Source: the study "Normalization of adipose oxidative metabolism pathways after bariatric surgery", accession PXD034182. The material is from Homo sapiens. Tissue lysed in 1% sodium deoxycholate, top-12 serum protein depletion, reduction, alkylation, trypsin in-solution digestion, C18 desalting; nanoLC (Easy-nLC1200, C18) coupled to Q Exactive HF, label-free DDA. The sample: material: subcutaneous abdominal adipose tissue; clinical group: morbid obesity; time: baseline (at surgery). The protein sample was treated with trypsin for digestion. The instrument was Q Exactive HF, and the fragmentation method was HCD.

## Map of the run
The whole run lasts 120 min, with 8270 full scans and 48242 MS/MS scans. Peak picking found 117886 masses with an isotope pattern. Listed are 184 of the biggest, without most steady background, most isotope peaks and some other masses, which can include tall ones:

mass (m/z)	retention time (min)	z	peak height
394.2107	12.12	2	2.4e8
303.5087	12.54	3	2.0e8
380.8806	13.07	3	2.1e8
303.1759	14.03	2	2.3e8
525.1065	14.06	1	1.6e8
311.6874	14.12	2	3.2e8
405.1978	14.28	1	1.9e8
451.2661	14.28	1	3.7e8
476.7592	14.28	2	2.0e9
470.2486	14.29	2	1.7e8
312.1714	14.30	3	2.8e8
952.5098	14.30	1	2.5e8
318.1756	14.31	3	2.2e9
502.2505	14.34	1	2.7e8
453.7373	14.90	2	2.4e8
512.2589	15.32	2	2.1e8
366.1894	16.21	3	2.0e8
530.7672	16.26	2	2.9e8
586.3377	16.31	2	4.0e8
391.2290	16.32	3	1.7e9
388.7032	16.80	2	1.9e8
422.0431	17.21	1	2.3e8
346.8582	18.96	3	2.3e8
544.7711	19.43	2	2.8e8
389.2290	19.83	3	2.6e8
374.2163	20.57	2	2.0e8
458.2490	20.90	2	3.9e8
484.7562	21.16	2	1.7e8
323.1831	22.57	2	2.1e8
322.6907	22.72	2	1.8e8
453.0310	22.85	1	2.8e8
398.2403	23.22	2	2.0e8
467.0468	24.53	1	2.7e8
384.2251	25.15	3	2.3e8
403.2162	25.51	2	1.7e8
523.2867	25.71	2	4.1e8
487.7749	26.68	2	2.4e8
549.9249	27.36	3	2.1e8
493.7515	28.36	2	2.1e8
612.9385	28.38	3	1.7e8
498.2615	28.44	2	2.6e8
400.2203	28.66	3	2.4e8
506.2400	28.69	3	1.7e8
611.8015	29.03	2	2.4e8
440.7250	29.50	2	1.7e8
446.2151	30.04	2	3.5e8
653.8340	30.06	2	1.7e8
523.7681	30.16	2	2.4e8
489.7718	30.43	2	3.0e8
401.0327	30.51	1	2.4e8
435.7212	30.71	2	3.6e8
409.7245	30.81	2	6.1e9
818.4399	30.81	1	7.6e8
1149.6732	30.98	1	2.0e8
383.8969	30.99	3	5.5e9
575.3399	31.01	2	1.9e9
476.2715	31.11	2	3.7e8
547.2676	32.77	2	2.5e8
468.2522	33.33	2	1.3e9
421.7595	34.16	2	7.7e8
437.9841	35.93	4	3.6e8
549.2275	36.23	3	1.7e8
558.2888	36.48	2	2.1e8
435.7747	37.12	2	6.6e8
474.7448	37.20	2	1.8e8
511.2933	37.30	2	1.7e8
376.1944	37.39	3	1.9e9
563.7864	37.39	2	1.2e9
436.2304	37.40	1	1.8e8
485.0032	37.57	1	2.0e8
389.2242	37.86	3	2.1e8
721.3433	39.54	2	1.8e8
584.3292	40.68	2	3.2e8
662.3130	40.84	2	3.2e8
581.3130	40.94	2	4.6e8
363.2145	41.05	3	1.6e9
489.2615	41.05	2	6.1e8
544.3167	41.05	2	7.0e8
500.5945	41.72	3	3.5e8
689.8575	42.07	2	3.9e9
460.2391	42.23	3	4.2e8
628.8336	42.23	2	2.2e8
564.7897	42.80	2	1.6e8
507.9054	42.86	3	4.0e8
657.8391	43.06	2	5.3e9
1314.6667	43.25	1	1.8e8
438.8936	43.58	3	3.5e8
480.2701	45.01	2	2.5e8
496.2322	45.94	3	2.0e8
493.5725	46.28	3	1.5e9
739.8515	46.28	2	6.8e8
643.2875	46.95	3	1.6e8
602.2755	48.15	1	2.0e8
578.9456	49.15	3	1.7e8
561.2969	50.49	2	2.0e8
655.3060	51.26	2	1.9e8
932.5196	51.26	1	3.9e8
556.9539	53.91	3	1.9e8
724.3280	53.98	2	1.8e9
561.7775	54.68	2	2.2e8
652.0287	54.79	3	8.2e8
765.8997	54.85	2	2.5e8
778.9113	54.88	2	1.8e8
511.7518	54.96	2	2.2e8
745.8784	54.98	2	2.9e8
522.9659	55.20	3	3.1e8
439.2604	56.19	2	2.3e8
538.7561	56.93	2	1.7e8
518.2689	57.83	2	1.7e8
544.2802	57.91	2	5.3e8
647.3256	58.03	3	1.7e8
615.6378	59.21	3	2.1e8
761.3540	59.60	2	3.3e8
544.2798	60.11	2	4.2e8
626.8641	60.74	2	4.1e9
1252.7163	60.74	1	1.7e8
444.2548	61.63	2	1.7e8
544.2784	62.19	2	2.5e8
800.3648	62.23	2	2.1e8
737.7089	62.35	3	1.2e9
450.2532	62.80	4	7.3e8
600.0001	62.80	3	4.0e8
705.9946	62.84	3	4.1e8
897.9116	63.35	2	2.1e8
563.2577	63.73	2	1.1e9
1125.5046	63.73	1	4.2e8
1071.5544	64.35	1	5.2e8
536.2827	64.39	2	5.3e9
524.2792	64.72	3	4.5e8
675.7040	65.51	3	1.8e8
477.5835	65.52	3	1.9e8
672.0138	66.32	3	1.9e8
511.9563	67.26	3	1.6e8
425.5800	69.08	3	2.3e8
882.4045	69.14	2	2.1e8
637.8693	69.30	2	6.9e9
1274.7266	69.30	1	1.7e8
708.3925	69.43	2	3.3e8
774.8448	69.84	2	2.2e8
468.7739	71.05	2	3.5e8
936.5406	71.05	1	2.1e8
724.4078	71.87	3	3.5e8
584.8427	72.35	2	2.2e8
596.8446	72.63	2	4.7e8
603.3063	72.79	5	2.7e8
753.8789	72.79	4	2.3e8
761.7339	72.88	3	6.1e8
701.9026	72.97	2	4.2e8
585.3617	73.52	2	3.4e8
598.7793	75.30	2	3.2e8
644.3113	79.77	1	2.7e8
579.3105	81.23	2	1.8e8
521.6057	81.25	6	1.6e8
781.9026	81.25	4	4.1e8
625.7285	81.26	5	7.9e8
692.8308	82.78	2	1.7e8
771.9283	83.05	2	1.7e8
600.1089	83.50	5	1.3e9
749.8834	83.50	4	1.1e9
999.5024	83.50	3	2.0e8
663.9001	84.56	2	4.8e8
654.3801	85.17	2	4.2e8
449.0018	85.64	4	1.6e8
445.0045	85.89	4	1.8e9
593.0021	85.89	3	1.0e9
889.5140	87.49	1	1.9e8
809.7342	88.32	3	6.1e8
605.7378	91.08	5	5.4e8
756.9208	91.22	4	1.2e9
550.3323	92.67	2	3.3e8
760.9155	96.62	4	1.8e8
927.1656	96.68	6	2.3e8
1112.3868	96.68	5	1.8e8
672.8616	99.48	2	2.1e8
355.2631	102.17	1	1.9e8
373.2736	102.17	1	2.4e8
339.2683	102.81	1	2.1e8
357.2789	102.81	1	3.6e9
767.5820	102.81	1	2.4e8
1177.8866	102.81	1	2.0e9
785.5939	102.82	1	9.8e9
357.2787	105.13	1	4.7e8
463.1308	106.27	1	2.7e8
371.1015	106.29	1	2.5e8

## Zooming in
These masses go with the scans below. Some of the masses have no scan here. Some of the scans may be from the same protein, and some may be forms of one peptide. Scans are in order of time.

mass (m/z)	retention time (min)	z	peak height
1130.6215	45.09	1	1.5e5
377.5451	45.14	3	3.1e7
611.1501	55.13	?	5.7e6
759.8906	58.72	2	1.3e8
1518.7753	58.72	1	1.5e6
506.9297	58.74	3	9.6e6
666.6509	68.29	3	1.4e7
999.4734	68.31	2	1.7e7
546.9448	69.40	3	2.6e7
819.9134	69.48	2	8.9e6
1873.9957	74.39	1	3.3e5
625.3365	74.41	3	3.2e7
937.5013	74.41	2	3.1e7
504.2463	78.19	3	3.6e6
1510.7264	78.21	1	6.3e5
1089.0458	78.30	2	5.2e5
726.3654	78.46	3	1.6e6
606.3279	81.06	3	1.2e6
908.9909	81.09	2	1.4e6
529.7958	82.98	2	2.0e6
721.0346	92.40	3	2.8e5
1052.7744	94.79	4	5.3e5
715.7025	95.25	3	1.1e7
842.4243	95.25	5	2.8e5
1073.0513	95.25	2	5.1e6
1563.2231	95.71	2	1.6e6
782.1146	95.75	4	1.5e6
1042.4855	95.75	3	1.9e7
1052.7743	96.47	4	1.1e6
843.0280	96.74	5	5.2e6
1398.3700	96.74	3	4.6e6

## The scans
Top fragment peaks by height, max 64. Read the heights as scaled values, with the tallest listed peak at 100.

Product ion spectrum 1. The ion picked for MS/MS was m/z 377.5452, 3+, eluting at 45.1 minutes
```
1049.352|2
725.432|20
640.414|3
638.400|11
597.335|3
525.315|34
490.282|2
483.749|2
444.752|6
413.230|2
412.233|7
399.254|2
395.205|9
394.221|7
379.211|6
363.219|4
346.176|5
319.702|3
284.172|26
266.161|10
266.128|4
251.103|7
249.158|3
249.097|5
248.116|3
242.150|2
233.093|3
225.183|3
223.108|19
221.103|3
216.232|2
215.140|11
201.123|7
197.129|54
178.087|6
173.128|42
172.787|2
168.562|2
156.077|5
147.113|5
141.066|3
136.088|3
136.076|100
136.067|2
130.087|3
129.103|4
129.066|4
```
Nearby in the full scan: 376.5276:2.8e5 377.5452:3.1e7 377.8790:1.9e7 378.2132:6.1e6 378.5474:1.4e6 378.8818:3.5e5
Peptide: ELYSILQHK
Match probability: 0.99
Source protein: Glycerol-3-phosphate dehydrogenase [NAD(+)], cytoplasmic (GPD1, P21695)
Fragment ions: y1-H2O = 129.103, y1-NH3 = 130.087, imm(Y) = 136.076, y1 = 147.113, SI-CO internal = 173.128, SI internal = 201.123, a2 = 215.140, YS-CO internal = 223.108, YS-H2O internal = 233.093, LQ internal = 242.150, YS internal = 251.103, y2-H2O = 266.161, y2 = 284.172, y5++ = 319.702, y6++ = 363.219, LQH internal = 379.211, y3-H2O = 394.221, y3-NH3 = 395.205, y3 = 412.233, y7++ = 444.752, y4 = 525.315, y5 = 638.400, y6 = 725.432

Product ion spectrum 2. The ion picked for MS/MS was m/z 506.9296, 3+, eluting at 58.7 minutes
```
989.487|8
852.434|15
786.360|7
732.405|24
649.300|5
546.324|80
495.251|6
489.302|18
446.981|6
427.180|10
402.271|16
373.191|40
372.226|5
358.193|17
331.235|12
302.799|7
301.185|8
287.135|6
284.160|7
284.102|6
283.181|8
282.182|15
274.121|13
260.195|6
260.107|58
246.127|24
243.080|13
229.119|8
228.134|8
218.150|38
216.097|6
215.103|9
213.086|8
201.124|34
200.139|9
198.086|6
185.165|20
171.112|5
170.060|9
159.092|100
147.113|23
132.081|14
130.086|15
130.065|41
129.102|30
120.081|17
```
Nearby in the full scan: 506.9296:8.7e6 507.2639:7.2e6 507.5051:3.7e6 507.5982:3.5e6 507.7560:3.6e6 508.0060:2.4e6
Peptide: VC[Carbamidomethyl]IVGSGNWGSAIAK
Match probability: 0.99
Source protein: Glycerol-3-phosphate dehydrogenase [NAD(+)], cytoplasmic (GPD1, P21695)
Fragment ions: y1-H2O = 129.102, y1-NH3 = 130.086, y1 = 147.113, imm(W) = 159.092, GSA-H2O internal = 198.086, y2-H2O = 200.139, y2-NH3 = 201.124, GSA internal = 216.097, y2 = 218.150, C[Carbamidomethyl]I-CO internal = 246.127, b2 = 260.107, C[Carbamidomethyl]I internal = 274.121, y3 = 331.235, y7-NH3++ = 358.193, b3 = 373.191, y4 = 402.271, y5 = 489.302, y6 = 546.324, y7 = 732.405

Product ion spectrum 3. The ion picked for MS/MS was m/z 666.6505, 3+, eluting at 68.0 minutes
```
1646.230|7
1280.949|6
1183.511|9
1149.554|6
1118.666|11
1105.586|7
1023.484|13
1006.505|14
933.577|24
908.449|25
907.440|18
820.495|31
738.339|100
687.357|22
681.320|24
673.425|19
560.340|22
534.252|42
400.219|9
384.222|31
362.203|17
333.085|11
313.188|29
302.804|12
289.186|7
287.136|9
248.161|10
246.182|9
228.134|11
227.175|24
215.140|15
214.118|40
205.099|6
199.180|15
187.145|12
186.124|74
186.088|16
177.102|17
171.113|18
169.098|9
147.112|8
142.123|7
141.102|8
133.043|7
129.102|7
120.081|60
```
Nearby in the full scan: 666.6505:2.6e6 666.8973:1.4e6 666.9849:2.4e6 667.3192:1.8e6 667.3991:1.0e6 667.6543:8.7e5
Peptide: NVVAVGAGFC[Carbamidomethyl]DGLGFGDNTK
Match probability: 0.99
Source protein: Glycerol-3-phosphate dehydrogenase [NAD(+)], cytoplasmic (GPD1, P21695)
Fragment ions: imm(F) = 120.081, y1-H2O = 129.102, imm(C(cam)) = 133.043, y1 = 147.112, VA internal = 171.113, GF-CO internal = 177.102, GAG internal = 186.088, a2 = 186.124, GF internal = 205.099, b2 = 214.118, AVG internal = 228.134, y2 = 248.161, b3 = 313.188, C[Carbamidomethyl]DG internal = 333.085, y3 = 362.203, b4 = 384.222, y5 = 534.252, y6 = 681.320, y7 = 738.339, y9 = 908.449, y10 = 1023.484, y11 = 1183.511
Likely co-fragmented peptide: LTGQLFLGGSIVK/2 at m/z 666.90, with b2 = 215.140, y2 = 246.182, b4 = 400.219, y6 = 560.340, y7 = 673.425, y8 = 820.495, y9 = 933.577

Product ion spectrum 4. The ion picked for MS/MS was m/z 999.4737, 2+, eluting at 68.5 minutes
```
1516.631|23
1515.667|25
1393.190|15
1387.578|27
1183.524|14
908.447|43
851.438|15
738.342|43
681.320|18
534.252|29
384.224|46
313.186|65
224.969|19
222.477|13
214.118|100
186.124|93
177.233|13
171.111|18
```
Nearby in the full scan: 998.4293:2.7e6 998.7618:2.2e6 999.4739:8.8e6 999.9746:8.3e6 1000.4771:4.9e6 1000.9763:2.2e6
Same neutral mass as scan 3, in a different charge state. The peaks in common include that scan's b2, b3, b4, y5, y6, y7 and y9.
Peptide: NVVAVGAGFC[Carbamidomethyl]DGLGFGDNTK
Match probability: 0.99
Source protein: Glycerol-3-phosphate dehydrogenase [NAD(+)], cytoplasmic (GPD1, P21695)
Fragment ions: VA internal = 171.111, a2 = 186.124, b2 = 214.118, b3 = 313.186, b4 = 384.224, y5 = 534.252, y6 = 681.320, y7 = 738.342, y9 = 908.447

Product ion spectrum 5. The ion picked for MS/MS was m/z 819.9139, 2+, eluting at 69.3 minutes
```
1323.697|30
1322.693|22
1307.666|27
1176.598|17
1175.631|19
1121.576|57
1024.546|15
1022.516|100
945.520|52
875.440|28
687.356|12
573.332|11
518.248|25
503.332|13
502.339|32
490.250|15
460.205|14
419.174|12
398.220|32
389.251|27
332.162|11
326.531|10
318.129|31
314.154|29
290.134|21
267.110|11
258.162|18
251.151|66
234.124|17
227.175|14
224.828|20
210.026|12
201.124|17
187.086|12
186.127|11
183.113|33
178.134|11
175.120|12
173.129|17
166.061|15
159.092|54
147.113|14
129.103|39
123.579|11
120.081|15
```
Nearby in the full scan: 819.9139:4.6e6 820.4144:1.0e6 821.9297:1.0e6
Peptide: VTMWVFEEDIGGKK
Match probability: 0.99
Source protein: Glycerol-3-phosphate dehydrogenase [NAD(+)], cytoplasmic (GPD1, P21695)
Fragment ions: imm(F) = 120.081, y1-H2O = 129.103, y1 = 147.113, imm(W) = 159.092, a2 = 173.129, b2-H2O = 183.113, b2 = 201.124, MW-CO internal = 290.134, b3-H2O = 314.154, MW internal = 318.129, b3 = 332.162, y4 = 389.251, TMW internal = 419.174, a4 = 490.250, y5 = 502.339, b4 = 518.248, y8 = 875.440, y9 = 1022.516, y10 = 1121.576, y11 = 1307.666

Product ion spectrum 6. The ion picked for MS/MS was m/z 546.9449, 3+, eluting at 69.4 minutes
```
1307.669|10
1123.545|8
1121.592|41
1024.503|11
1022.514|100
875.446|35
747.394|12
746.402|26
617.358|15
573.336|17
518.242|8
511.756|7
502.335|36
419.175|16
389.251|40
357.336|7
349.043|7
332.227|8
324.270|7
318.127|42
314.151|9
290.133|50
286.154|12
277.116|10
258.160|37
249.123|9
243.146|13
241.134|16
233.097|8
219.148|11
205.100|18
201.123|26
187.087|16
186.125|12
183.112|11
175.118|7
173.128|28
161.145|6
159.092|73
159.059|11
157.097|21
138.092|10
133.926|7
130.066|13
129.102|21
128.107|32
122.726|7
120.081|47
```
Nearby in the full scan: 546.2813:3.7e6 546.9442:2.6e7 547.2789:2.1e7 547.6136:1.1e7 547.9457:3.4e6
Same neutral mass as scan 5, at another charge and at about the same time. Shared peaks include scan 5's b2, b4, y4, y5, y8, y9, y10 and y11.
Peptide: VTMWVFEEDIGGKK
Match probability: 0.99
Source protein: Glycerol-3-phosphate dehydrogenase [NAD(+)], cytoplasmic (GPD1, P21695)
Fragment ions: imm(F) = 120.081, y1-H2O = 129.102, imm(W) = 159.092, a2 = 173.128, b2-H2O = 183.112, GK internal = 186.125, b2 = 201.123, TM-CO internal = 205.100, TM internal = 233.097, GGK internal = 243.146, FE-CO internal = 249.123, WV-CO internal = 258.160, FE internal = 277.116, WV internal = 286.154, MW-CO internal = 290.133, b3-H2O = 314.151, MW internal = 318.127, y3 = 332.227, y4 = 389.251, TMW internal = 419.175, y5 = 502.335, y9++ = 511.756, b4 = 518.242, y6 = 617.358, y7 = 746.402, y8 = 875.446, y9 = 1022.514, y10 = 1121.592, y11 = 1307.669

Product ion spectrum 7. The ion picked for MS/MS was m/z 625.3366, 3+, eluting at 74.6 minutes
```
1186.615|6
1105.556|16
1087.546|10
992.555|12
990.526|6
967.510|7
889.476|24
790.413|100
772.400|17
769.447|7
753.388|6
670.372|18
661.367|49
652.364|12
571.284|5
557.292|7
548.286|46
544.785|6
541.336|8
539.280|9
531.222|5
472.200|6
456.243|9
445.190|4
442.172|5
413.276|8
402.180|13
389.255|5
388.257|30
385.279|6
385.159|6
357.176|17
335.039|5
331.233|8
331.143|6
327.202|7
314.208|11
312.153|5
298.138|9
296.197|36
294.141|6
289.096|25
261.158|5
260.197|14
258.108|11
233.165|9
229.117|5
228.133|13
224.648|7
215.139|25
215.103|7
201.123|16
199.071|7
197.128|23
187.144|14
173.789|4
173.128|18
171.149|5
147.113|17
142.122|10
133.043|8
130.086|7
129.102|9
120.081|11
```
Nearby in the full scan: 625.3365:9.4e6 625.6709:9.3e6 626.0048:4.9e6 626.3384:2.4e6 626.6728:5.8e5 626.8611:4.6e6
Peptide: ITVVQEVDTVEIC[Carbamidomethyl]GALK
Match probability: 0.99
Source protein: Glycerol-3-phosphate dehydrogenase [NAD(+)], cytoplasmic (GPD1, P21695)
Fragment ions: y1-H2O = 129.102, y1-NH3 = 130.086, imm(C(cam)) = 133.043, y1 = 147.113, TV-CO internal = 173.128, a2 = 187.144, b2-H2O = 197.128, TV internal = 201.123, VD internal = 215.103, b2 = 215.139, VQ internal = 228.133, EV internal = 229.117, QE internal = 258.108, y2 = 260.197, C[Carbamidomethyl]GA internal = 289.096, b3-H2O = 296.197, b3 = 314.208, VVQ internal = 327.202, IC[Carbamidomethyl]G internal = 331.143, y3 = 331.233, VQE internal = 357.176, a4 = 385.279, y4 = 388.257, IC[Carbamidomethyl]GA internal = 402.180, b4 = 413.276, EVDT internal = 445.190, VVQE internal = 456.243, b5 = 541.336, y5 = 548.286, b6-H2O = 652.364, y6 = 661.367, b6 = 670.372, b7 = 769.447, y7-H2O = 772.400, y7 = 790.413, y8 = 889.476, b9-H2O = 967.510, y9 = 990.526, y10-H2O = 1087.546, y10 = 1105.556, y11-H2O = 1186.615

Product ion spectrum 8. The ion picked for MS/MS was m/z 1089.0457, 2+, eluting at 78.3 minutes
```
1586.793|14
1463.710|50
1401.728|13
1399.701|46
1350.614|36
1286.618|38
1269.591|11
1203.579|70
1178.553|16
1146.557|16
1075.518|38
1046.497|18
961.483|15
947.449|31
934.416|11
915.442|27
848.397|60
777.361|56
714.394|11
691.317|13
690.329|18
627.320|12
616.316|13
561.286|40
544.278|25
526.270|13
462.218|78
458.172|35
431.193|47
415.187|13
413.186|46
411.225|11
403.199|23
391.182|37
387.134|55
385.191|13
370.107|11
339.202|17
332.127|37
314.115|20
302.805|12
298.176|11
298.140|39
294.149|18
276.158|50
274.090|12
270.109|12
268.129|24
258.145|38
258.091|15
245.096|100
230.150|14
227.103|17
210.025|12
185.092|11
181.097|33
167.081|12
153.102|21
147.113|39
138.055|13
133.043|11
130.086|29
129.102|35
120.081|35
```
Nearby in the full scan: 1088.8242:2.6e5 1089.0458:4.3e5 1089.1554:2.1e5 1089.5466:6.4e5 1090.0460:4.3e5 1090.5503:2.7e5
Peptide: LGIPM[Oxidation]SVLM[Oxidation]GANIASEVADEK
Match probability: 0.99
Source protein: Glycerol-3-phosphate dehydrogenase [NAD(+)], cytoplasmic (GPD1, P21695)
Fragment ions: y1-H2O = 129.102, y1-NH3 = 130.086, y1 = 147.113, b2-H2O = 153.102, PM[Oxidation] internal = 245.096, y2-H2O = 258.145, y2 = 276.158, PM[Oxidation]S-H2O internal = 314.115, PM[Oxidation]S internal = 332.127, y3 = 391.182, PM[Oxidation]SV internal = 431.193, y4 = 462.218, PM[Oxidation]SVL internal = 544.278, y5 = 561.286, y6 = 690.329, PM[Oxidation]SVLM[Oxidation] internal = 691.317, b7 = 714.394, y7 = 777.361, y8 = 848.397, y18++ = 947.449, y9 = 961.483, y10 = 1075.518, y11 = 1146.557, y12 = 1203.579, y13-CH4SO = 1286.618, y13 = 1350.614, y14-CH4SO = 1399.701, y14 = 1463.710

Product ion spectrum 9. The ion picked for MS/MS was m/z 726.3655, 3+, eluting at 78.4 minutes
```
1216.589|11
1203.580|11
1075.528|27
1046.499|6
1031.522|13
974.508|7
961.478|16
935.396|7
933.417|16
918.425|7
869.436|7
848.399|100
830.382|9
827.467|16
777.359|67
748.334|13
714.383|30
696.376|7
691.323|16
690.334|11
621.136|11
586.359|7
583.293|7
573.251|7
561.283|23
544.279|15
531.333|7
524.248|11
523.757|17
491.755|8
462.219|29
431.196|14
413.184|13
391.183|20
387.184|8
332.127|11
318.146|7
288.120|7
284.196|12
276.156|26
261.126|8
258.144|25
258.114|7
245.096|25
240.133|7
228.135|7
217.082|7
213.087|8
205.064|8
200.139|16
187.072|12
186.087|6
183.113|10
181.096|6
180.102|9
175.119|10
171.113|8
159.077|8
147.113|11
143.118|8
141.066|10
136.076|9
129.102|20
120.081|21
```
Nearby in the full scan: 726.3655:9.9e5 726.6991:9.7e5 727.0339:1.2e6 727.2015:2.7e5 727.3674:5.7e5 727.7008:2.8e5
Same neutral mass as scan 8, at another charge and at about the same time. The peaks in common include that scan's y4, y5, y6, y7, y8, y9, y10 and y12.
Peptide: LGIPM[Oxidation]SVLM[Oxidation]GANIASEVADEK
Match probability: 0.99
Source protein: Glycerol-3-phosphate dehydrogenase [NAD(+)], cytoplasmic (GPD1, P21695)
Fragment ions: y1-H2O = 129.102, AS-H2O internal = 141.066, a2 = 143.118, y1 = 147.113, AS internal = 159.077, b2 = 171.113, AN internal = 186.087, AD internal = 187.072, NI-CO internal = 200.139, M[Oxidation]G internal = 205.064, SE internal = 217.082, NI internal = 228.135, PM[Oxidation] internal = 245.096, y2-H2O = 258.144, LM[Oxidation] internal = 261.126, y2 = 276.156, b3 = 284.196, ASE internal = 288.120, LM[Oxidation]G internal = 318.146, PM[Oxidation]S internal = 332.127, ASEV internal = 387.184, y3 = 391.183, PM[Oxidation]SV internal = 431.196, y4 = 462.219, PM[Oxidation]SVL internal = 544.279, y5 = 561.283, y6 = 690.334, b7-H2O = 696.376, b7 = 714.383, y7 = 777.359, b8 = 827.467, y8-H2O = 830.382, y8 = 848.399, y9 = 961.478, b9 = 974.508, b10 = 1031.522, y10 = 1075.528, y12 = 1203.580, b12 = 1216.589

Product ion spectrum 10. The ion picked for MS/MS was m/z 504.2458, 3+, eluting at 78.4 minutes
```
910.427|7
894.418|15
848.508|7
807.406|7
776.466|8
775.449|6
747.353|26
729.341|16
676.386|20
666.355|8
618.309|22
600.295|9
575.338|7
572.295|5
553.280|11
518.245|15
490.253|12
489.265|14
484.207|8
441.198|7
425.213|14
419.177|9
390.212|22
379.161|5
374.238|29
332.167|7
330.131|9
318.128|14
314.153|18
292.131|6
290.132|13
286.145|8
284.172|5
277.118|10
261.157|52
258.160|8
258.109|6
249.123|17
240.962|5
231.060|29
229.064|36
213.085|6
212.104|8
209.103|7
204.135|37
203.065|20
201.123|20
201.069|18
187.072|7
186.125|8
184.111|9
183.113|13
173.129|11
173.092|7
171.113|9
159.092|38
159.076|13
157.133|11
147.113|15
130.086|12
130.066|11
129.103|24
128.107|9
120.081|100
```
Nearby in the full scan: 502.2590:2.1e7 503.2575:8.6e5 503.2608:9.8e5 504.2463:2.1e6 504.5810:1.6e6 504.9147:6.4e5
Compared with scan 6, the neutral mass is about 128.10 Da lighter. Shared peaks include scan 6's b2 and b4. Shifted by that mass: that scan's y3 to 204.135 (y2 here), y4 to 261.157 (y3 here), y5 to 374.238 (y4 here), y6 to 489.265 (y5 here), y7 to 618.309 (y6 here).
Peptide: VTMWVFEEDIGGK
Match probability: 0.99
Source protein: Glycerol-3-phosphate dehydrogenase [NAD(+)], cytoplasmic (GPD1, P21695)
Fragment ions: imm(F) = 120.081, y1-H2O = 129.103, y1-NH3 = 130.086, y1 = 147.113, imm(W) = 159.092, IG internal = 171.113, a2 = 173.129, b2-H2O = 183.113, y2-H2O = 186.125, b2 = 201.123, y2 = 204.135, FE-CO internal = 249.123, y3 = 261.157, FE internal = 277.118, MW-CO internal = 290.132, b3-H2O = 314.153, MW internal = 318.128, b3 = 332.167, y4 = 374.238, TMW internal = 419.177, y5 = 489.265, a4 = 490.253, b4 = 518.245, y6-H2O = 600.295, y6 = 618.309, y7-H2O = 729.341, y7 = 747.353, y8 = 894.418

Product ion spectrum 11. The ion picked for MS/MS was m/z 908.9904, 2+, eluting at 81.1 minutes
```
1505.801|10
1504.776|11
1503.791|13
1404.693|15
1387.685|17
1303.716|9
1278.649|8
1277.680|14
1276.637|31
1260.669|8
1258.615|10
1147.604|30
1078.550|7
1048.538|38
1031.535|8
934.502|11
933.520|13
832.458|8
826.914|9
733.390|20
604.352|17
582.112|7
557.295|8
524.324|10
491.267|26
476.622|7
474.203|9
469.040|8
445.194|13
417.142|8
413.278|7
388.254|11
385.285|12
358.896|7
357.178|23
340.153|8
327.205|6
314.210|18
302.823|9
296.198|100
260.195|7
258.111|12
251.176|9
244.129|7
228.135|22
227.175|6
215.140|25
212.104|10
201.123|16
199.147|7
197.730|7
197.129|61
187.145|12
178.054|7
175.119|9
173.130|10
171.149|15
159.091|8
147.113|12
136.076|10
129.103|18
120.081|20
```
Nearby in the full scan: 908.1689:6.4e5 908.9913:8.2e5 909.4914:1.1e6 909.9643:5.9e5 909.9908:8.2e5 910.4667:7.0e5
Against scan 7, this peptide measures about 57.02 Da lighter. The peaks in common include scan 7's b2, b3, b4, y1, y2 and y4. Shifted by that mass: that scan's y5 to 491.267, y6 to 604.352, y7 to 733.390, y8 to 832.458, y9 to 933.520.
Peptide: ITVVQEVDTVEICGALK
Match probability: 0.99
Source protein: Glycerol-3-phosphate dehydrogenase [NAD(+)], cytoplasmic (GPD1, P21695)
Fragment ions: y1-H2O = 129.103, y1 = 147.113, VV-CO internal = 171.149, TV-CO internal = 173.130, a2 = 187.145, b2-H2O = 197.129, VV internal = 199.147, TV internal = 201.123, b2 = 215.140, VQ internal = 228.135, QE internal = 258.111, y2 = 260.195, b3-H2O = 296.198, b3 = 314.210, VVQ internal = 327.205, VQE internal = 357.178, a4 = 385.285, y4 = 388.254, b4 = 413.278, EVDT internal = 445.194, y5 = 491.267, y6 = 604.352, y7 = 733.390, y8 = 832.458, y9 = 933.520, y10 = 1048.538, y11 = 1147.604, y12-H2O = 1258.615, y12 = 1276.637, y13-NH3 = 1387.685, y13 = 1404.693, y14 = 1503.791

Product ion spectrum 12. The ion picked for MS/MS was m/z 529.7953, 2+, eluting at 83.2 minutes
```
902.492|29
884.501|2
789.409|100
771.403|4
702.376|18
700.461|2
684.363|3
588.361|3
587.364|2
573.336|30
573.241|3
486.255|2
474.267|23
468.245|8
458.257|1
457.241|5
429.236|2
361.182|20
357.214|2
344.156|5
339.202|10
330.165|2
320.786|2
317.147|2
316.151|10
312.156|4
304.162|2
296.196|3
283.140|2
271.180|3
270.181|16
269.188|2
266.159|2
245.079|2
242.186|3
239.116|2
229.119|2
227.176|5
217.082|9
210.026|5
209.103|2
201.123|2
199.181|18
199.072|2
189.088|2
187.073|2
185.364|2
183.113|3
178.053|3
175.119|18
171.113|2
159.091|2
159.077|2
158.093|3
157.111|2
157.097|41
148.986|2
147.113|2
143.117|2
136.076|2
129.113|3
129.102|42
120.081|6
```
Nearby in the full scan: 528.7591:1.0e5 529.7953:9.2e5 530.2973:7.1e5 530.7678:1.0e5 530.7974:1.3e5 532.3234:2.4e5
Peptide: [Carbamyl]-LISEVIGER
Match probability: 0.90
Source protein: Glycerol-3-phosphate dehydrogenase [NAD(+)], cytoplasmic (GPD1, P21695)
Fragment ions: a1 = 129.102, imm(R) = 129.113, IG-CO internal = 143.117, b1 = 157.097, y1-NH3 = 158.093, GE-CO internal = 159.077, IG internal = 171.113, y1 = 175.119, IS-H2O internal = 183.113, GE internal = 187.073, SE-CO internal = 189.088, SE-H2O internal = 199.072, IS internal = 201.123, SE internal = 217.082, EV internal = 229.119, a2 = 242.186, b2 = 270.181, y2 = 304.162, ISE-H2O internal = 312.156, SEV internal = 316.151, ISE internal = 330.165, b3-H2O = 339.202, y3-NH3 = 344.156, b3 = 357.214, y3 = 361.182, ISEV internal = 429.236, y4-NH3 = 457.241, a4 = 458.257, b4-H2O = 468.245, y4 = 474.267, b4 = 486.255, y5 = 573.336, y6-H2O = 684.363, y6 = 702.376, y7-H2O = 771.403, y7 = 789.409, y8 = 902.492

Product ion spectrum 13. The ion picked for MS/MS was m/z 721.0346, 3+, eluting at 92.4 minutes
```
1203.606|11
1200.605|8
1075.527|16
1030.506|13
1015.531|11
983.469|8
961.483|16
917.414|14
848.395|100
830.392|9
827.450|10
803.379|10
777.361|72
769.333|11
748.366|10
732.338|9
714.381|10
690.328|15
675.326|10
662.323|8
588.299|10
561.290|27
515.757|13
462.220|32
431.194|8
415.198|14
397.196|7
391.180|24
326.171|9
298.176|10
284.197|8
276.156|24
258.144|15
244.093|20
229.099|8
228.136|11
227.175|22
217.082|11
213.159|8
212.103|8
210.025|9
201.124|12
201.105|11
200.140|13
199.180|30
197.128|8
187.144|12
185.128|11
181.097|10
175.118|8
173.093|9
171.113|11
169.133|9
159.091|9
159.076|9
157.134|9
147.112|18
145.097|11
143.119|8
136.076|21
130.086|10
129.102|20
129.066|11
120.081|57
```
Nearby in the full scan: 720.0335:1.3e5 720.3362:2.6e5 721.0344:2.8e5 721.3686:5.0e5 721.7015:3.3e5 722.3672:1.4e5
Compared with scan 9, this peptide measures about 15.99 Da lighter. The peaks in common include that scan's y3, y4, y5, y6, y7, y8, y9 and y10. Shifted by that mass: scan 9's b10 to 1015.531, b12 to 1200.605.
Peptide: LGIPM[Oxidation]SVLMGANIASEVADEK
Match probability: 0.80
Alternative assignments: LGIPMSVLM[Oxidation]GANIASEVADEK (prob. 0.15)
Localization is not certain.
Source protein: Glycerol-3-phosphate dehydrogenase [NAD(+)], cytoplasmic (GPD1, P21695)
Fragment ions under the best match: GA internal = 129.066, y1-H2O = 129.102, y1-NH3 = 130.086, a2 = 143.119, y1 = 147.112, IA-CO internal = 157.134, AS internal = 159.076, b2 = 171.113, IA internal = 185.128, NI-CO internal = 200.140, VL internal = 213.159, SE internal = 217.082, NI internal = 228.136, y2-H2O = 258.144, y2 = 276.156, b3 = 284.197, y3 = 391.180, GIPM[Oxidation] internal = 415.198, PM[Oxidation]SV internal = 431.194, y4 = 462.220, y5 = 561.290, y6 = 690.328, b7 = 714.381, y7 = 777.361, y8-H2O = 830.392, y8 = 848.395, y9 = 961.483, b10 = 1015.531, y10 = 1075.527, b12 = 1200.605

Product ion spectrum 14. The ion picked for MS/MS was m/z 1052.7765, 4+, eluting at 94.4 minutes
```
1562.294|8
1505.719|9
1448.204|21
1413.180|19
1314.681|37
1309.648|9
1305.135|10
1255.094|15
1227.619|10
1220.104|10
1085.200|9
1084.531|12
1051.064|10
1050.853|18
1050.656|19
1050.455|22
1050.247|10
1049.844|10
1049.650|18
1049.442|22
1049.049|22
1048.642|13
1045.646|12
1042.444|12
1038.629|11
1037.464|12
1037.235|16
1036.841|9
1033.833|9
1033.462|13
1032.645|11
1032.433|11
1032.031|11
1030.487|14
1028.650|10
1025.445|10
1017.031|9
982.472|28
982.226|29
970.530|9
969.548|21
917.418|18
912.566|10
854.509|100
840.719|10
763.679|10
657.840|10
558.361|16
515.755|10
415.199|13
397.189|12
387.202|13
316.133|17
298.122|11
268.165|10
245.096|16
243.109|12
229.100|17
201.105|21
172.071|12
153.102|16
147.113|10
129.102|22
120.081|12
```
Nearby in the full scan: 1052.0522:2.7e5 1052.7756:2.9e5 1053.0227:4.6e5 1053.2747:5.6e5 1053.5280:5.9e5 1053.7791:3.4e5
Peptide: LGIPMSVLM[Oxidation]GANIASEVADEKFC[Carbamidomethyl]ETTIGC[Carbamidomethyl]KDPAQGQLLK
Match probability: 0.30
Alternative assignments: LGIPM[Oxidation]SVLMGANIASEVADEKFC[Carbamidomethyl]ETTIGC[Carbamidomethyl]KDPAQGQLLK (prob. 0.25); something else (prob. 0.45)
Localization is not certain.
Source protein: Glycerol-3-phosphate dehydrogenase [NAD(+)], cytoplasmic (GPD1, P21695), if the peptide is right
Fragment ions under the best match: imm(F) = 120.081, y1-H2O = 129.102, y1 = 147.113, b2-H2O = 153.102, GAN internal = 243.109, GIP internal = 268.165, PMS-H2O internal = 298.122, PMS internal = 316.133, PMSV internal = 415.199, y5 = 558.361, y12++ = 657.840, y8 = 854.509, y9 = 969.548, y22++ = 1255.094, y12 = 1314.681, y26++ = 1448.204

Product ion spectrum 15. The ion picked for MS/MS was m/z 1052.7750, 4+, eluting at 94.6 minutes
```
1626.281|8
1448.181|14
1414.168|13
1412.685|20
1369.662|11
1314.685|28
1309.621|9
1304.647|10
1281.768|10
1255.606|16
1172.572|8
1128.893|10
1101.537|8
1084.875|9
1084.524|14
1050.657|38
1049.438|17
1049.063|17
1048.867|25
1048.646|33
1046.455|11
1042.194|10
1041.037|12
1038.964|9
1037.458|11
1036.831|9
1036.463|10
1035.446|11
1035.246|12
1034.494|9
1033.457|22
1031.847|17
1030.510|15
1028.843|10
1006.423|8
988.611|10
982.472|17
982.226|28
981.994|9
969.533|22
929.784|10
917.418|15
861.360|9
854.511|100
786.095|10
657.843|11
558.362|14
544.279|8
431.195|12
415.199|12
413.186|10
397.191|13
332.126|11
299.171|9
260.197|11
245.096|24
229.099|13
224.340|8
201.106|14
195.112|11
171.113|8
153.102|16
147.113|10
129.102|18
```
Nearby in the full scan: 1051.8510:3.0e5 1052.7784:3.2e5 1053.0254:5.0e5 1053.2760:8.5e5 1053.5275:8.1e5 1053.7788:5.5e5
Peptide: LGIPMSVLM[Oxidation]GANIASEVADEKFC[Carbamidomethyl]ETTIGC[Carbamidomethyl]KDPAQGQLLK
Match probability: 0.50
Alternative assignments: LGIPM[Oxidation]SVLMGANIASEVADEKFC[Carbamidomethyl]ETTIGC[Carbamidomethyl]KDPAQGQLLK (prob. 0.40)
Localization is not certain.
Source protein: Glycerol-3-phosphate dehydrogenase [NAD(+)], cytoplasmic (GPD1, P21695)
Fragment ions under the best match: y1-H2O = 129.102, y1 = 147.113, b2-H2O = 153.102, b2 = 171.113, y2 = 260.197, ANI internal = 299.171, PMSV internal = 415.199, y5 = 558.362, y12++ = 657.843, y8 = 854.511, y9 = 969.533, y23++ = 1304.647, y12 = 1314.685, y25++ = 1412.685

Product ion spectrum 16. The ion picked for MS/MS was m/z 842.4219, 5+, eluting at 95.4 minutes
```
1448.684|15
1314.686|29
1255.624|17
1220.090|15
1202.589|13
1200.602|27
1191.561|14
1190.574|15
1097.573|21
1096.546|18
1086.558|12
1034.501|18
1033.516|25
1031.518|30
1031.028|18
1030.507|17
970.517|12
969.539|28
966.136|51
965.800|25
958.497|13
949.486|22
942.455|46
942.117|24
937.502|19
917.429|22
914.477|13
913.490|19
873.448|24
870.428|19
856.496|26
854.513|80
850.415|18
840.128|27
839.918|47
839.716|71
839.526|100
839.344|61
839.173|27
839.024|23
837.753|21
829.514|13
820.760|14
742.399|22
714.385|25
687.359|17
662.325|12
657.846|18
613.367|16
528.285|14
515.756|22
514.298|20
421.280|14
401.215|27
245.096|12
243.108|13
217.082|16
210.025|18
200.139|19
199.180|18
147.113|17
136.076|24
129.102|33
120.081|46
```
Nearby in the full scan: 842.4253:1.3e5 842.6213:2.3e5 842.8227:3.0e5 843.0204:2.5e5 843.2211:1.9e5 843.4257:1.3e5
Peptide: LGIPM[Oxidation]SVLMGANIASEVADEKFC[Carbamidomethyl]ETTIGC[Carbamidomethyl]KDPAQGQLLK
Match probability: 0.80
Alternative assignments: LGIPMSVLM[Oxidation]GANIASEVADEKFC[Carbamidomethyl]ETTIGC[Carbamidomethyl]KDPAQGQLLK (prob. 0.05)
Localization is not certain.
Source protein: Glycerol-3-phosphate dehydrogenase [NAD(+)], cytoplasmic (GPD1, P21695)
Fragment ions under the best match: imm(F) = 120.081, y1-H2O = 129.102, y1 = 147.113, GAN internal = 243.108, b5 = 528.285, y12++ = 657.846, b7 = 714.385, p-NH3^5 = 839.024, y8 = 854.513, y25+++ = 942.117, y25+++ isotope = 942.455, b9 = 958.497, y26+++ = 965.800, y26+++ isotope = 966.136, y9 = 969.539, y18++ = 1033.516, b11 = 1086.558, y19++ = 1097.573, b12 = 1200.602, y12 = 1314.686

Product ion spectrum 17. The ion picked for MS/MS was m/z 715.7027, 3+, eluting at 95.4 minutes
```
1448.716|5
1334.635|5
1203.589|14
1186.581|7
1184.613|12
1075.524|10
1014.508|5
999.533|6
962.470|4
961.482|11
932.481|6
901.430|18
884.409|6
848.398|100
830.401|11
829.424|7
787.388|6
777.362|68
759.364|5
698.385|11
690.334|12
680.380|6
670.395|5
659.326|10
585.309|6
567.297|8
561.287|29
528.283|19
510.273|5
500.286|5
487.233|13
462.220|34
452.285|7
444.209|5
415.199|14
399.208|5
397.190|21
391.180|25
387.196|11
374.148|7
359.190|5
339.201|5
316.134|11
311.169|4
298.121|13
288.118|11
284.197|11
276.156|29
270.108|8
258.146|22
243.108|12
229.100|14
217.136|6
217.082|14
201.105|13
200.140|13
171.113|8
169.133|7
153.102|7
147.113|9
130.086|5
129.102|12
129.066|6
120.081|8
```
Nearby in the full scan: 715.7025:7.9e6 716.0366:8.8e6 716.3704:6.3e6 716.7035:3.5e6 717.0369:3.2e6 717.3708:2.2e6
Against scan 9, the neutral mass is about 31.99 Da lighter. Shared peaks include scan 9's y4, y5, y6, y7, y8, y9, y10 and y12. Moved by the same mass: scan 9's b10 to 999.533, b12 to 1184.613.
Peptide: LGIPMSVLMGANIASEVADEK
Match probability: 0.99
Source protein: Glycerol-3-phosphate dehydrogenase [NAD(+)], cytoplasmic (GPD1, P21695)
Fragment ions: GA internal = 129.066, y1-H2O = 129.102, y1-NH3 = 130.086, y1 = 147.113, b2-H2O = 153.102, b2 = 171.113, PM-CO internal = 201.105, SE internal = 217.082, PM internal = 229.100, GAN internal = 243.108, y2-H2O = 258.146, ASE-H2O internal = 270.108, y2 = 276.156, b3 = 284.197, ASE internal = 288.118, PMS-H2O internal = 298.121, PMS internal = 316.134, MGAN internal = 374.148, y3 = 391.180, GIPM internal = 399.208, PMSV internal = 415.199, y4-H2O = 444.209, y4 = 462.220, PMSVL internal = 528.283, y5 = 561.287, PMSVLM internal = 659.326, a7 = 670.395, b7-H2O = 680.380, y6 = 690.334, b7 = 698.385, y7 = 777.362, y8 = 848.398, y9 = 961.482, b10 = 999.533, y10 = 1075.524, b12 = 1184.613, y12 = 1203.589, y13 = 1334.635

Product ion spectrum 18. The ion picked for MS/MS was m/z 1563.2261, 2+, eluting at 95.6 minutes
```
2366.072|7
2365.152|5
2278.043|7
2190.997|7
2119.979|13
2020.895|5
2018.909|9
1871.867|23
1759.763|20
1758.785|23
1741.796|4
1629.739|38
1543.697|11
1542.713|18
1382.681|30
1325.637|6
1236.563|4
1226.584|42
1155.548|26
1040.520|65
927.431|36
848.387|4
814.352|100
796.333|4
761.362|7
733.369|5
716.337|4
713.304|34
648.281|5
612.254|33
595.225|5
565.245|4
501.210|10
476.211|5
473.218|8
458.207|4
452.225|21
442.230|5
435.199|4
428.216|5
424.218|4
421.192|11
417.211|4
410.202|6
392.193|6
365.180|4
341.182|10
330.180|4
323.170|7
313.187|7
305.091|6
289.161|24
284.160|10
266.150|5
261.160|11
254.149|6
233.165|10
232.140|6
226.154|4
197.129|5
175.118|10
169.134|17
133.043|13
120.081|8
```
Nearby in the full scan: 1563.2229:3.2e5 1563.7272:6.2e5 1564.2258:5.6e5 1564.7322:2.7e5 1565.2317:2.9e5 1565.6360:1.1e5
Peptide: LFC[Carbamidomethyl]SGPVSSATFLESC[Carbamidomethyl]GVADLITTC[Carbamidomethyl]YGGR
Match probability: 0.99
Source protein: Glycerol-3-phosphate dehydrogenase [NAD(+)], cytoplasmic (GPD1, P21695)
Fragment ions: imm(F) = 120.081, imm(C(cam)) = 133.043, PV-CO internal = 169.134, y1 = 175.118, PV internal = 197.129, y2 = 232.140, a2 = 233.165, GPV internal = 254.149, b2 = 261.160, PVS-H2O internal = 266.150, PVS internal = 284.160, y3 = 289.161, C[Carbamidomethyl]SG internal = 305.091, SGPV internal = 341.182, b3 = 421.192, y4-NH3 = 435.199, PVSSA internal = 442.230, y4 = 452.225, b5 = 565.245, y5-NH3 = 595.225, y5 = 612.254, y6 = 713.304, a7 = 733.369, b7 = 761.362, y7-H2O = 796.333, y7 = 814.352, b8 = 848.387, y8 = 927.431, y9 = 1040.520, y10 = 1155.548, y11 = 1226.584, b12-H2O = 1236.563, y12 = 1325.637, y13 = 1382.681, y14 = 1542.713, y15 = 1629.739, y16 = 1758.785, y17 = 1871.867, y18 = 2018.909, y19 = 2119.979, y20 = 2190.997, y21 = 2278.043

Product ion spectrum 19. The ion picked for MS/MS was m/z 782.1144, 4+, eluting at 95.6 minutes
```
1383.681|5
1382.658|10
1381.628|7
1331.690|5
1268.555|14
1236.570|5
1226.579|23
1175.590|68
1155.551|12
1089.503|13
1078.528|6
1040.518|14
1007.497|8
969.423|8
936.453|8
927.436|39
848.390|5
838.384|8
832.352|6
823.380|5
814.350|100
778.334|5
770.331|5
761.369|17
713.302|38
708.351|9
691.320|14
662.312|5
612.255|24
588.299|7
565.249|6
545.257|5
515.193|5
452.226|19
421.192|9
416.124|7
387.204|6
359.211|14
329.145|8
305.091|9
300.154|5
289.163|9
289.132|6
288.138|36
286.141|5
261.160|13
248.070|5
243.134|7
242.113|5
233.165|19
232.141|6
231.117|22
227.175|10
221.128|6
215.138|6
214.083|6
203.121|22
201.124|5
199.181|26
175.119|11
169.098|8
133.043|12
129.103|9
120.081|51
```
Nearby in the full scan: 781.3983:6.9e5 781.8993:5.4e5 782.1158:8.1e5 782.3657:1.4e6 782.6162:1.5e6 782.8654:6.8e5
The same neutral mass as scan 18, in a different charge state and at about the same time. Recurring here: scan 18's y5, y6, y7, y8, y9, y10, y11 and y13.
Peptide: LFC[Carbamidomethyl]SGPVSSATFLESC[Carbamidomethyl]GVADLITTC[Carbamidomethyl]YGGR
Match probability: 0.99
Source protein: Glycerol-3-phosphate dehydrogenase [NAD(+)], cytoplasmic (GPD1, P21695)
Fragment ions: imm(F) = 120.081, imm(C(cam)) = 133.043, y1 = 175.119, IT internal = 215.138, y2 = 232.141, a2 = 233.165, SGP internal = 242.113, LE internal = 243.134, C[Carbamidomethyl]S internal = 248.070, b2 = 261.160, VAD internal = 286.141, y3 = 289.163, ADL internal = 300.154, C[Carbamidomethyl]SG internal = 305.091, b3 = 421.192, y4 = 452.226, b5 = 565.249, y5 = 612.255, y6 = 713.302, b7 = 761.369, y7 = 814.350, b8 = 848.390, y8 = 927.436, y9 = 1040.518, b11-H2O = 1089.503, y10 = 1155.551, y11 = 1226.579, b12-H2O = 1236.570, y13 = 1382.658
Likely co-fragmented peptide: LLEMNLMHAPQVADAILGNQMFTHYDR/4 at m/z 782.88, with b2 = 227.175, y5 = 691.320, y6 = 838.384, y7 = 969.423, y10 = 1268.555, y11 = 1381.628

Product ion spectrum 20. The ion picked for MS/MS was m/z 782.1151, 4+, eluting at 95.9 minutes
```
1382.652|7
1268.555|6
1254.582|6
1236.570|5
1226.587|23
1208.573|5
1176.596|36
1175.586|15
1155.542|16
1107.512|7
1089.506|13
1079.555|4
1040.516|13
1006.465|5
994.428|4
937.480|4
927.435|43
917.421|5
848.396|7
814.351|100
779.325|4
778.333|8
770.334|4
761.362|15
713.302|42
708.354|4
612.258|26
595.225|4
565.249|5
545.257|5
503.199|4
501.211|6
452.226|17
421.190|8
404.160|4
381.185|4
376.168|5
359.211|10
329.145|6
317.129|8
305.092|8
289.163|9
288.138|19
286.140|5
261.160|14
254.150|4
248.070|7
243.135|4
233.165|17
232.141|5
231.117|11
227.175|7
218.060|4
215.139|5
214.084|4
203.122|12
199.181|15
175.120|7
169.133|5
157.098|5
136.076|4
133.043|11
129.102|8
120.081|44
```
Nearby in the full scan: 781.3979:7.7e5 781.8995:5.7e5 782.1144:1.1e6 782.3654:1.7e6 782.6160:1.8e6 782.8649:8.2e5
Same precursor as scan 19 and at about the same time. The peaks in common include scan 19's y5, y6, y7, y8, y9, y10, y11 and y13.
Peptide: LFC[Carbamidomethyl]SGPVSSATFLESC[Carbamidomethyl]GVADLITTC[Carbamidomethyl]YGGR
Match probability: 0.99
Source protein: Glycerol-3-phosphate dehydrogenase [NAD(+)], cytoplasmic (GPD1, P21695)
Fragment ions: imm(F) = 120.081, GV-CO internal = 129.102, imm(C(cam)) = 133.043, imm(Y) = 136.076, GV internal = 157.098, y1 = 175.120, LI-CO internal = 199.181, IT internal = 215.139, C[Carbamidomethyl]G internal = 218.060, LI internal = 227.175, y2 = 232.141, a2 = 233.165, LE internal = 243.135, C[Carbamidomethyl]S internal = 248.070, GPV internal = 254.150, b2 = 261.160, VAD internal = 286.140, y3 = 289.163, C[Carbamidomethyl]SG internal = 305.092, C[Carbamidomethyl]GV internal = 317.129, SC[Carbamidomethyl]GV internal = 404.160, b3 = 421.190, y4 = 452.226, b5 = 565.249, y5-NH3 = 595.225, y5 = 612.258, y6 = 713.302, b7 = 761.362, y7 = 814.351, b8 = 848.396, b9-H2O = 917.421, y8 = 927.435, b10 = 1006.465, y9 = 1040.516, b11-H2O = 1089.506, b11 = 1107.512, y10 = 1155.542, y11-H2O = 1208.573, y11 = 1226.587, b12-H2O = 1236.570, b12 = 1254.582, y13 = 1382.652

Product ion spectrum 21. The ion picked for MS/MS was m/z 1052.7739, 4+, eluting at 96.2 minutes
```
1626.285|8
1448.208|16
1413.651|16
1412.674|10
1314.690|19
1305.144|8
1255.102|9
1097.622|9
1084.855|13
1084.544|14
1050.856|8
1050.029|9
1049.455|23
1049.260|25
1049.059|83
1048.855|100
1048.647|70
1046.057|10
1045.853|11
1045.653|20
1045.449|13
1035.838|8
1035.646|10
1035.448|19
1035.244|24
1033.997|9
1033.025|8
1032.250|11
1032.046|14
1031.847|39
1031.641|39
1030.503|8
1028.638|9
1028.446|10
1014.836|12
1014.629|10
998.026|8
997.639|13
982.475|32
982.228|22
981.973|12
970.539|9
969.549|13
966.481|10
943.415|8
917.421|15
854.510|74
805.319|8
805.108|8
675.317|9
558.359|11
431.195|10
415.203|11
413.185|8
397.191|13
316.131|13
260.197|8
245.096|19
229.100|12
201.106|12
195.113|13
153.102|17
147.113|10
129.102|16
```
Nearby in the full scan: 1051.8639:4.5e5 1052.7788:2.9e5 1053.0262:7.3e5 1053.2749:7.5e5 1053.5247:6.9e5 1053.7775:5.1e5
Peptide: LGIPMSVLM[Oxidation]GANIASEVADEKFC[Carbamidomethyl]ETTIGC[Carbamidomethyl]KDPAQGQLLK
Match probability: 0.55
Alternative assignments: LGIPM[Oxidation]SVLMGANIASEVADEKFC[Carbamidomethyl]ETTIGC[Carbamidomethyl]KDPAQGQLLK (prob. 0.35)
Localization is not certain.
Source protein: Glycerol-3-phosphate dehydrogenase [NAD(+)], cytoplasmic (GPD1, P21695)
Fragment ions under the best match: y1-H2O = 129.102, y1 = 147.113, b2-H2O = 153.102, y2 = 260.197, y5 = 558.359, y8 = 854.510, y9 = 969.549, y36++++ = 981.973, y36++++ isotope = 982.228, y36++++ 2nd isotope = 982.475, y10 = 1097.622, y22++ = 1255.102, y12 = 1314.690, y25++ = 1412.674, y26++ = 1448.208

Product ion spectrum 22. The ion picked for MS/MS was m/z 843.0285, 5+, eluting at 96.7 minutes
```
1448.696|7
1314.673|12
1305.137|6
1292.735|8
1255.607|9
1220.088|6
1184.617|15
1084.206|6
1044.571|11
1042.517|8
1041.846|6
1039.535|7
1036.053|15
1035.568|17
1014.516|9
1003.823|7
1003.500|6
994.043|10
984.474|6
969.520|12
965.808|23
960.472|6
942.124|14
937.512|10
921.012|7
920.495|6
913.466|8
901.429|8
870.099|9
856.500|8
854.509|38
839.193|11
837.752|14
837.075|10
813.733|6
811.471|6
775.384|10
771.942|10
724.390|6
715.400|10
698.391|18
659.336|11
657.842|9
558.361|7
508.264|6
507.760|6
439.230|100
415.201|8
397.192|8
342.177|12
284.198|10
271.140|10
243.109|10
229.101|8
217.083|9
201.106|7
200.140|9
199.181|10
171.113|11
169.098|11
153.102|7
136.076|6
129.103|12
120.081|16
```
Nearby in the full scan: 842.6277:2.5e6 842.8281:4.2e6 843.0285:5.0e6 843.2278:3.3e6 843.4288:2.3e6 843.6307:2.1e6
Peptide: LGIPMSVLM[Oxidation]GANIASEVADEKFC[Carbamidomethyl]ETTIGC[Carbamidomethyl]KDPAQGQLLK as its M+3 isotope
Match probability: 0.80
Alternative assignments: LGIPMSVLM[Oxidation]GAN[Deamidated]IASEVADEKFC[Carbamidomethyl]ETTIGC[Carbamidomethyl]KDPAQGQLLK as its M+2 isotope (prob. 0.05)
Deamidation and a 13C precursor both add about 1 Da.
Source protein: Glycerol-3-phosphate dehydrogenase [NAD(+)], cytoplasmic (GPD1, P21695)
Fragment ions under the best match: imm(F) = 120.081, y1-H2O = 129.103, b2-H2O = 153.102, b2 = 171.113, GAN internal = 243.109, b3 = 284.198, PMSV internal = 415.201, y5 = 558.361, y12++ = 657.842, b7 = 698.391, b8 = 811.471, y22+++ = 837.075, y8 = 854.509, y23+++ = 870.099, y25+++ = 942.124, y26+++ = 965.808, y27+++ = 1003.500, y30+++ = 1084.206, y12 = 1314.673

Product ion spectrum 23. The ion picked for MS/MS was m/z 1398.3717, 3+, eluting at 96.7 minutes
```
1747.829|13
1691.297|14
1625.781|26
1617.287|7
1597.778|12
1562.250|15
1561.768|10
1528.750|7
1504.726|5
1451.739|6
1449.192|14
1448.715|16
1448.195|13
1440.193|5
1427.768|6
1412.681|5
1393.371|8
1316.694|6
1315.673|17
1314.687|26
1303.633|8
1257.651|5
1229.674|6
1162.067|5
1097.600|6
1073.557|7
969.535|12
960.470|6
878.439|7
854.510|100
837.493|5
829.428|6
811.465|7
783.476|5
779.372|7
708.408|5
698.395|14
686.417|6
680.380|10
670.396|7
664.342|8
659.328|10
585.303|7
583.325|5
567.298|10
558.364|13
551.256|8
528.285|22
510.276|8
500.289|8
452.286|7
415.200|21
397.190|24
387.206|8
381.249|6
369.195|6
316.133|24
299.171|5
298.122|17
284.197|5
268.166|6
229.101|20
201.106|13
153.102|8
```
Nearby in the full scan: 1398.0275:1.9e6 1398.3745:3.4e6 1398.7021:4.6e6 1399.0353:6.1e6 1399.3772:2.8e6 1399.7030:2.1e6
Peptide: LGIPMSVLMGANIASEVADEKFC[Carbamidomethyl]ETTIGC[Carbamidomethyl]KDPAQGQLLK as its M+1 isotope
Match probability: 0.90
Source protein: Glycerol-3-phosphate dehydrogenase [NAD(+)], cytoplasmic (GPD1, P21695)
Fragment ions: b2-H2O = 153.102, PM-CO internal = 201.106, PM internal = 229.101, GIP internal = 268.166, b3 = 284.197, PMS-H2O internal = 298.122, ANI internal = 299.171, PMS internal = 316.133, b4 = 381.249, PMSV internal = 415.200, PMSVL internal = 528.285, y5 = 558.364, PMSVLM internal = 659.328, a7 = 670.396, b7-H2O = 680.380, y6 = 686.417, b7 = 698.395, a8 = 783.476, b8 = 811.465, y8-NH3 = 837.493, y8 = 854.510, y9 = 969.535, y20++ = 1162.067, y11 = 1257.651, y36+++ = 1303.633, y12 = 1314.687, y25++ = 1412.681, y13 = 1427.768, y26++ = 1448.195, y27++ = 1504.726, y28++ = 1561.768, y30-NH3++ = 1617.287, y30++ = 1625.781, y31++ = 1691.297, y32++ = 1747.829

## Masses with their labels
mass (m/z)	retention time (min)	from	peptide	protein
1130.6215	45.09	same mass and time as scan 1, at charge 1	ELYSILQHK	GPD1
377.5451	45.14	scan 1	ELYSILQHK	GPD1
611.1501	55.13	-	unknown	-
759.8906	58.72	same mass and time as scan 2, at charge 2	VC[Carbamidomethyl]IVGSGNWGSAIAK	GPD1
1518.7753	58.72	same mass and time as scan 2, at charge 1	VC[Carbamidomethyl]IVGSGNWGSAIAK	GPD1
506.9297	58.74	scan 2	VC[Carbamidomethyl]IVGSGNWGSAIAK	GPD1
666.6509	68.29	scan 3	NVVAVGAGFC[Carbamidomethyl]DGLGFGDNTK	GPD1
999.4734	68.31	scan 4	NVVAVGAGFC[Carbamidomethyl]DGLGFGDNTK	GPD1
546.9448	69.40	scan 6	VTMWVFEEDIGGKK	GPD1
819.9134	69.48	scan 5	VTMWVFEEDIGGKK	GPD1
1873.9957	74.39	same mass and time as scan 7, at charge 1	ITVVQEVDTVEIC[Carbamidomethyl]GALK	GPD1
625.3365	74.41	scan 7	ITVVQEVDTVEIC[Carbamidomethyl]GALK	GPD1
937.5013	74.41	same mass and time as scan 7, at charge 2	ITVVQEVDTVEIC[Carbamidomethyl]GALK	GPD1
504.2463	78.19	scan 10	VTMWVFEEDIGGK	GPD1
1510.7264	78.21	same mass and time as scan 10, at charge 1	VTMWVFEEDIGGK	GPD1
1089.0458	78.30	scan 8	LGIPM[Oxidation]SVLM[Oxidation]GANIASEVADEK	GPD1
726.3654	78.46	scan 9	LGIPM[Oxidation]SVLM[Oxidation]GANIASEVADEK	GPD1
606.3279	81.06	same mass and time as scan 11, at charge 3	ITVVQEVDTVEICGALK	GPD1
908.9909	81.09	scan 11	ITVVQEVDTVEICGALK	GPD1
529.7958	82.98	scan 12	[Carbamyl]-LISEVIGER	GPD1
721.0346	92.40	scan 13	LGIPM[Oxidation]SVLMGANIASEVADEK (site uncertain)	GPD1
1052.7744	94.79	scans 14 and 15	LGIPMSVLM[Oxidation]GANIASEVADEKFC[Carbamidomethyl]ETTIGC[Carbamidomethyl]KDPAQGQLLK (site uncertain)	GPD1
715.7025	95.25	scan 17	LGIPMSVLMGANIASEVADEK	GPD1
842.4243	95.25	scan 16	LGIPM[Oxidation]SVLMGANIASEVADEKFC[Carbamidomethyl]ETTIGC[Carbamidomethyl]KDPAQGQLLK (site uncertain)	GPD1
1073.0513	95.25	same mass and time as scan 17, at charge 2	LGIPMSVLMGANIASEVADEK	GPD1
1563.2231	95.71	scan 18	LFC[Carbamidomethyl]SGPVSSATFLESC[Carbamidomethyl]GVADLITTC[Carbamidomethyl]YGGR	GPD1
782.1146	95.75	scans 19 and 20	LFC[Carbamidomethyl]SGPVSSATFLESC[Carbamidomethyl]GVADLITTC[Carbamidomethyl]YGGR	GPD1
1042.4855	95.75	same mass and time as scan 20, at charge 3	LFC[Carbamidomethyl]SGPVSSATFLESC[Carbamidomethyl]GVADLITTC[Carbamidomethyl]YGGR	GPD1
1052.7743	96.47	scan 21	LGIPMSVLM[Oxidation]GANIASEVADEKFC[Carbamidomethyl]ETTIGC[Carbamidomethyl]KDPAQGQLLK (site uncertain)	GPD1
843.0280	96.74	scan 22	LGIPMSVLM[Oxidation]GANIASEVADEKFC[Carbamidomethyl]ETTIGC[Carbamidomethyl]KDPAQGQLLK as its M+3 isotope (uncertain)	GPD1
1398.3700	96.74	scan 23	LGIPMSVLMGANIASEVADEKFC[Carbamidomethyl]ETTIGC[Carbamidomethyl]KDPAQGQLLK as its M+1 isotope	GPD1

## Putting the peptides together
- Scans 1, 2, 3, 4, 5, 6, 7, 8, 9, 10, 11, 12, 13, 15, 16, 17, 18, 19, 20, 21, 22 and 23: 10 peptides of Glycerol-3-phosphate dehydrogenase [NAD(+)], cytoplasmic (GPD1, P21695). These scans cover residues 6-20, 36-49, 131-178, 188-224, 241-269 and 305-313 of its 349 residues. Scan 14 may belong here too.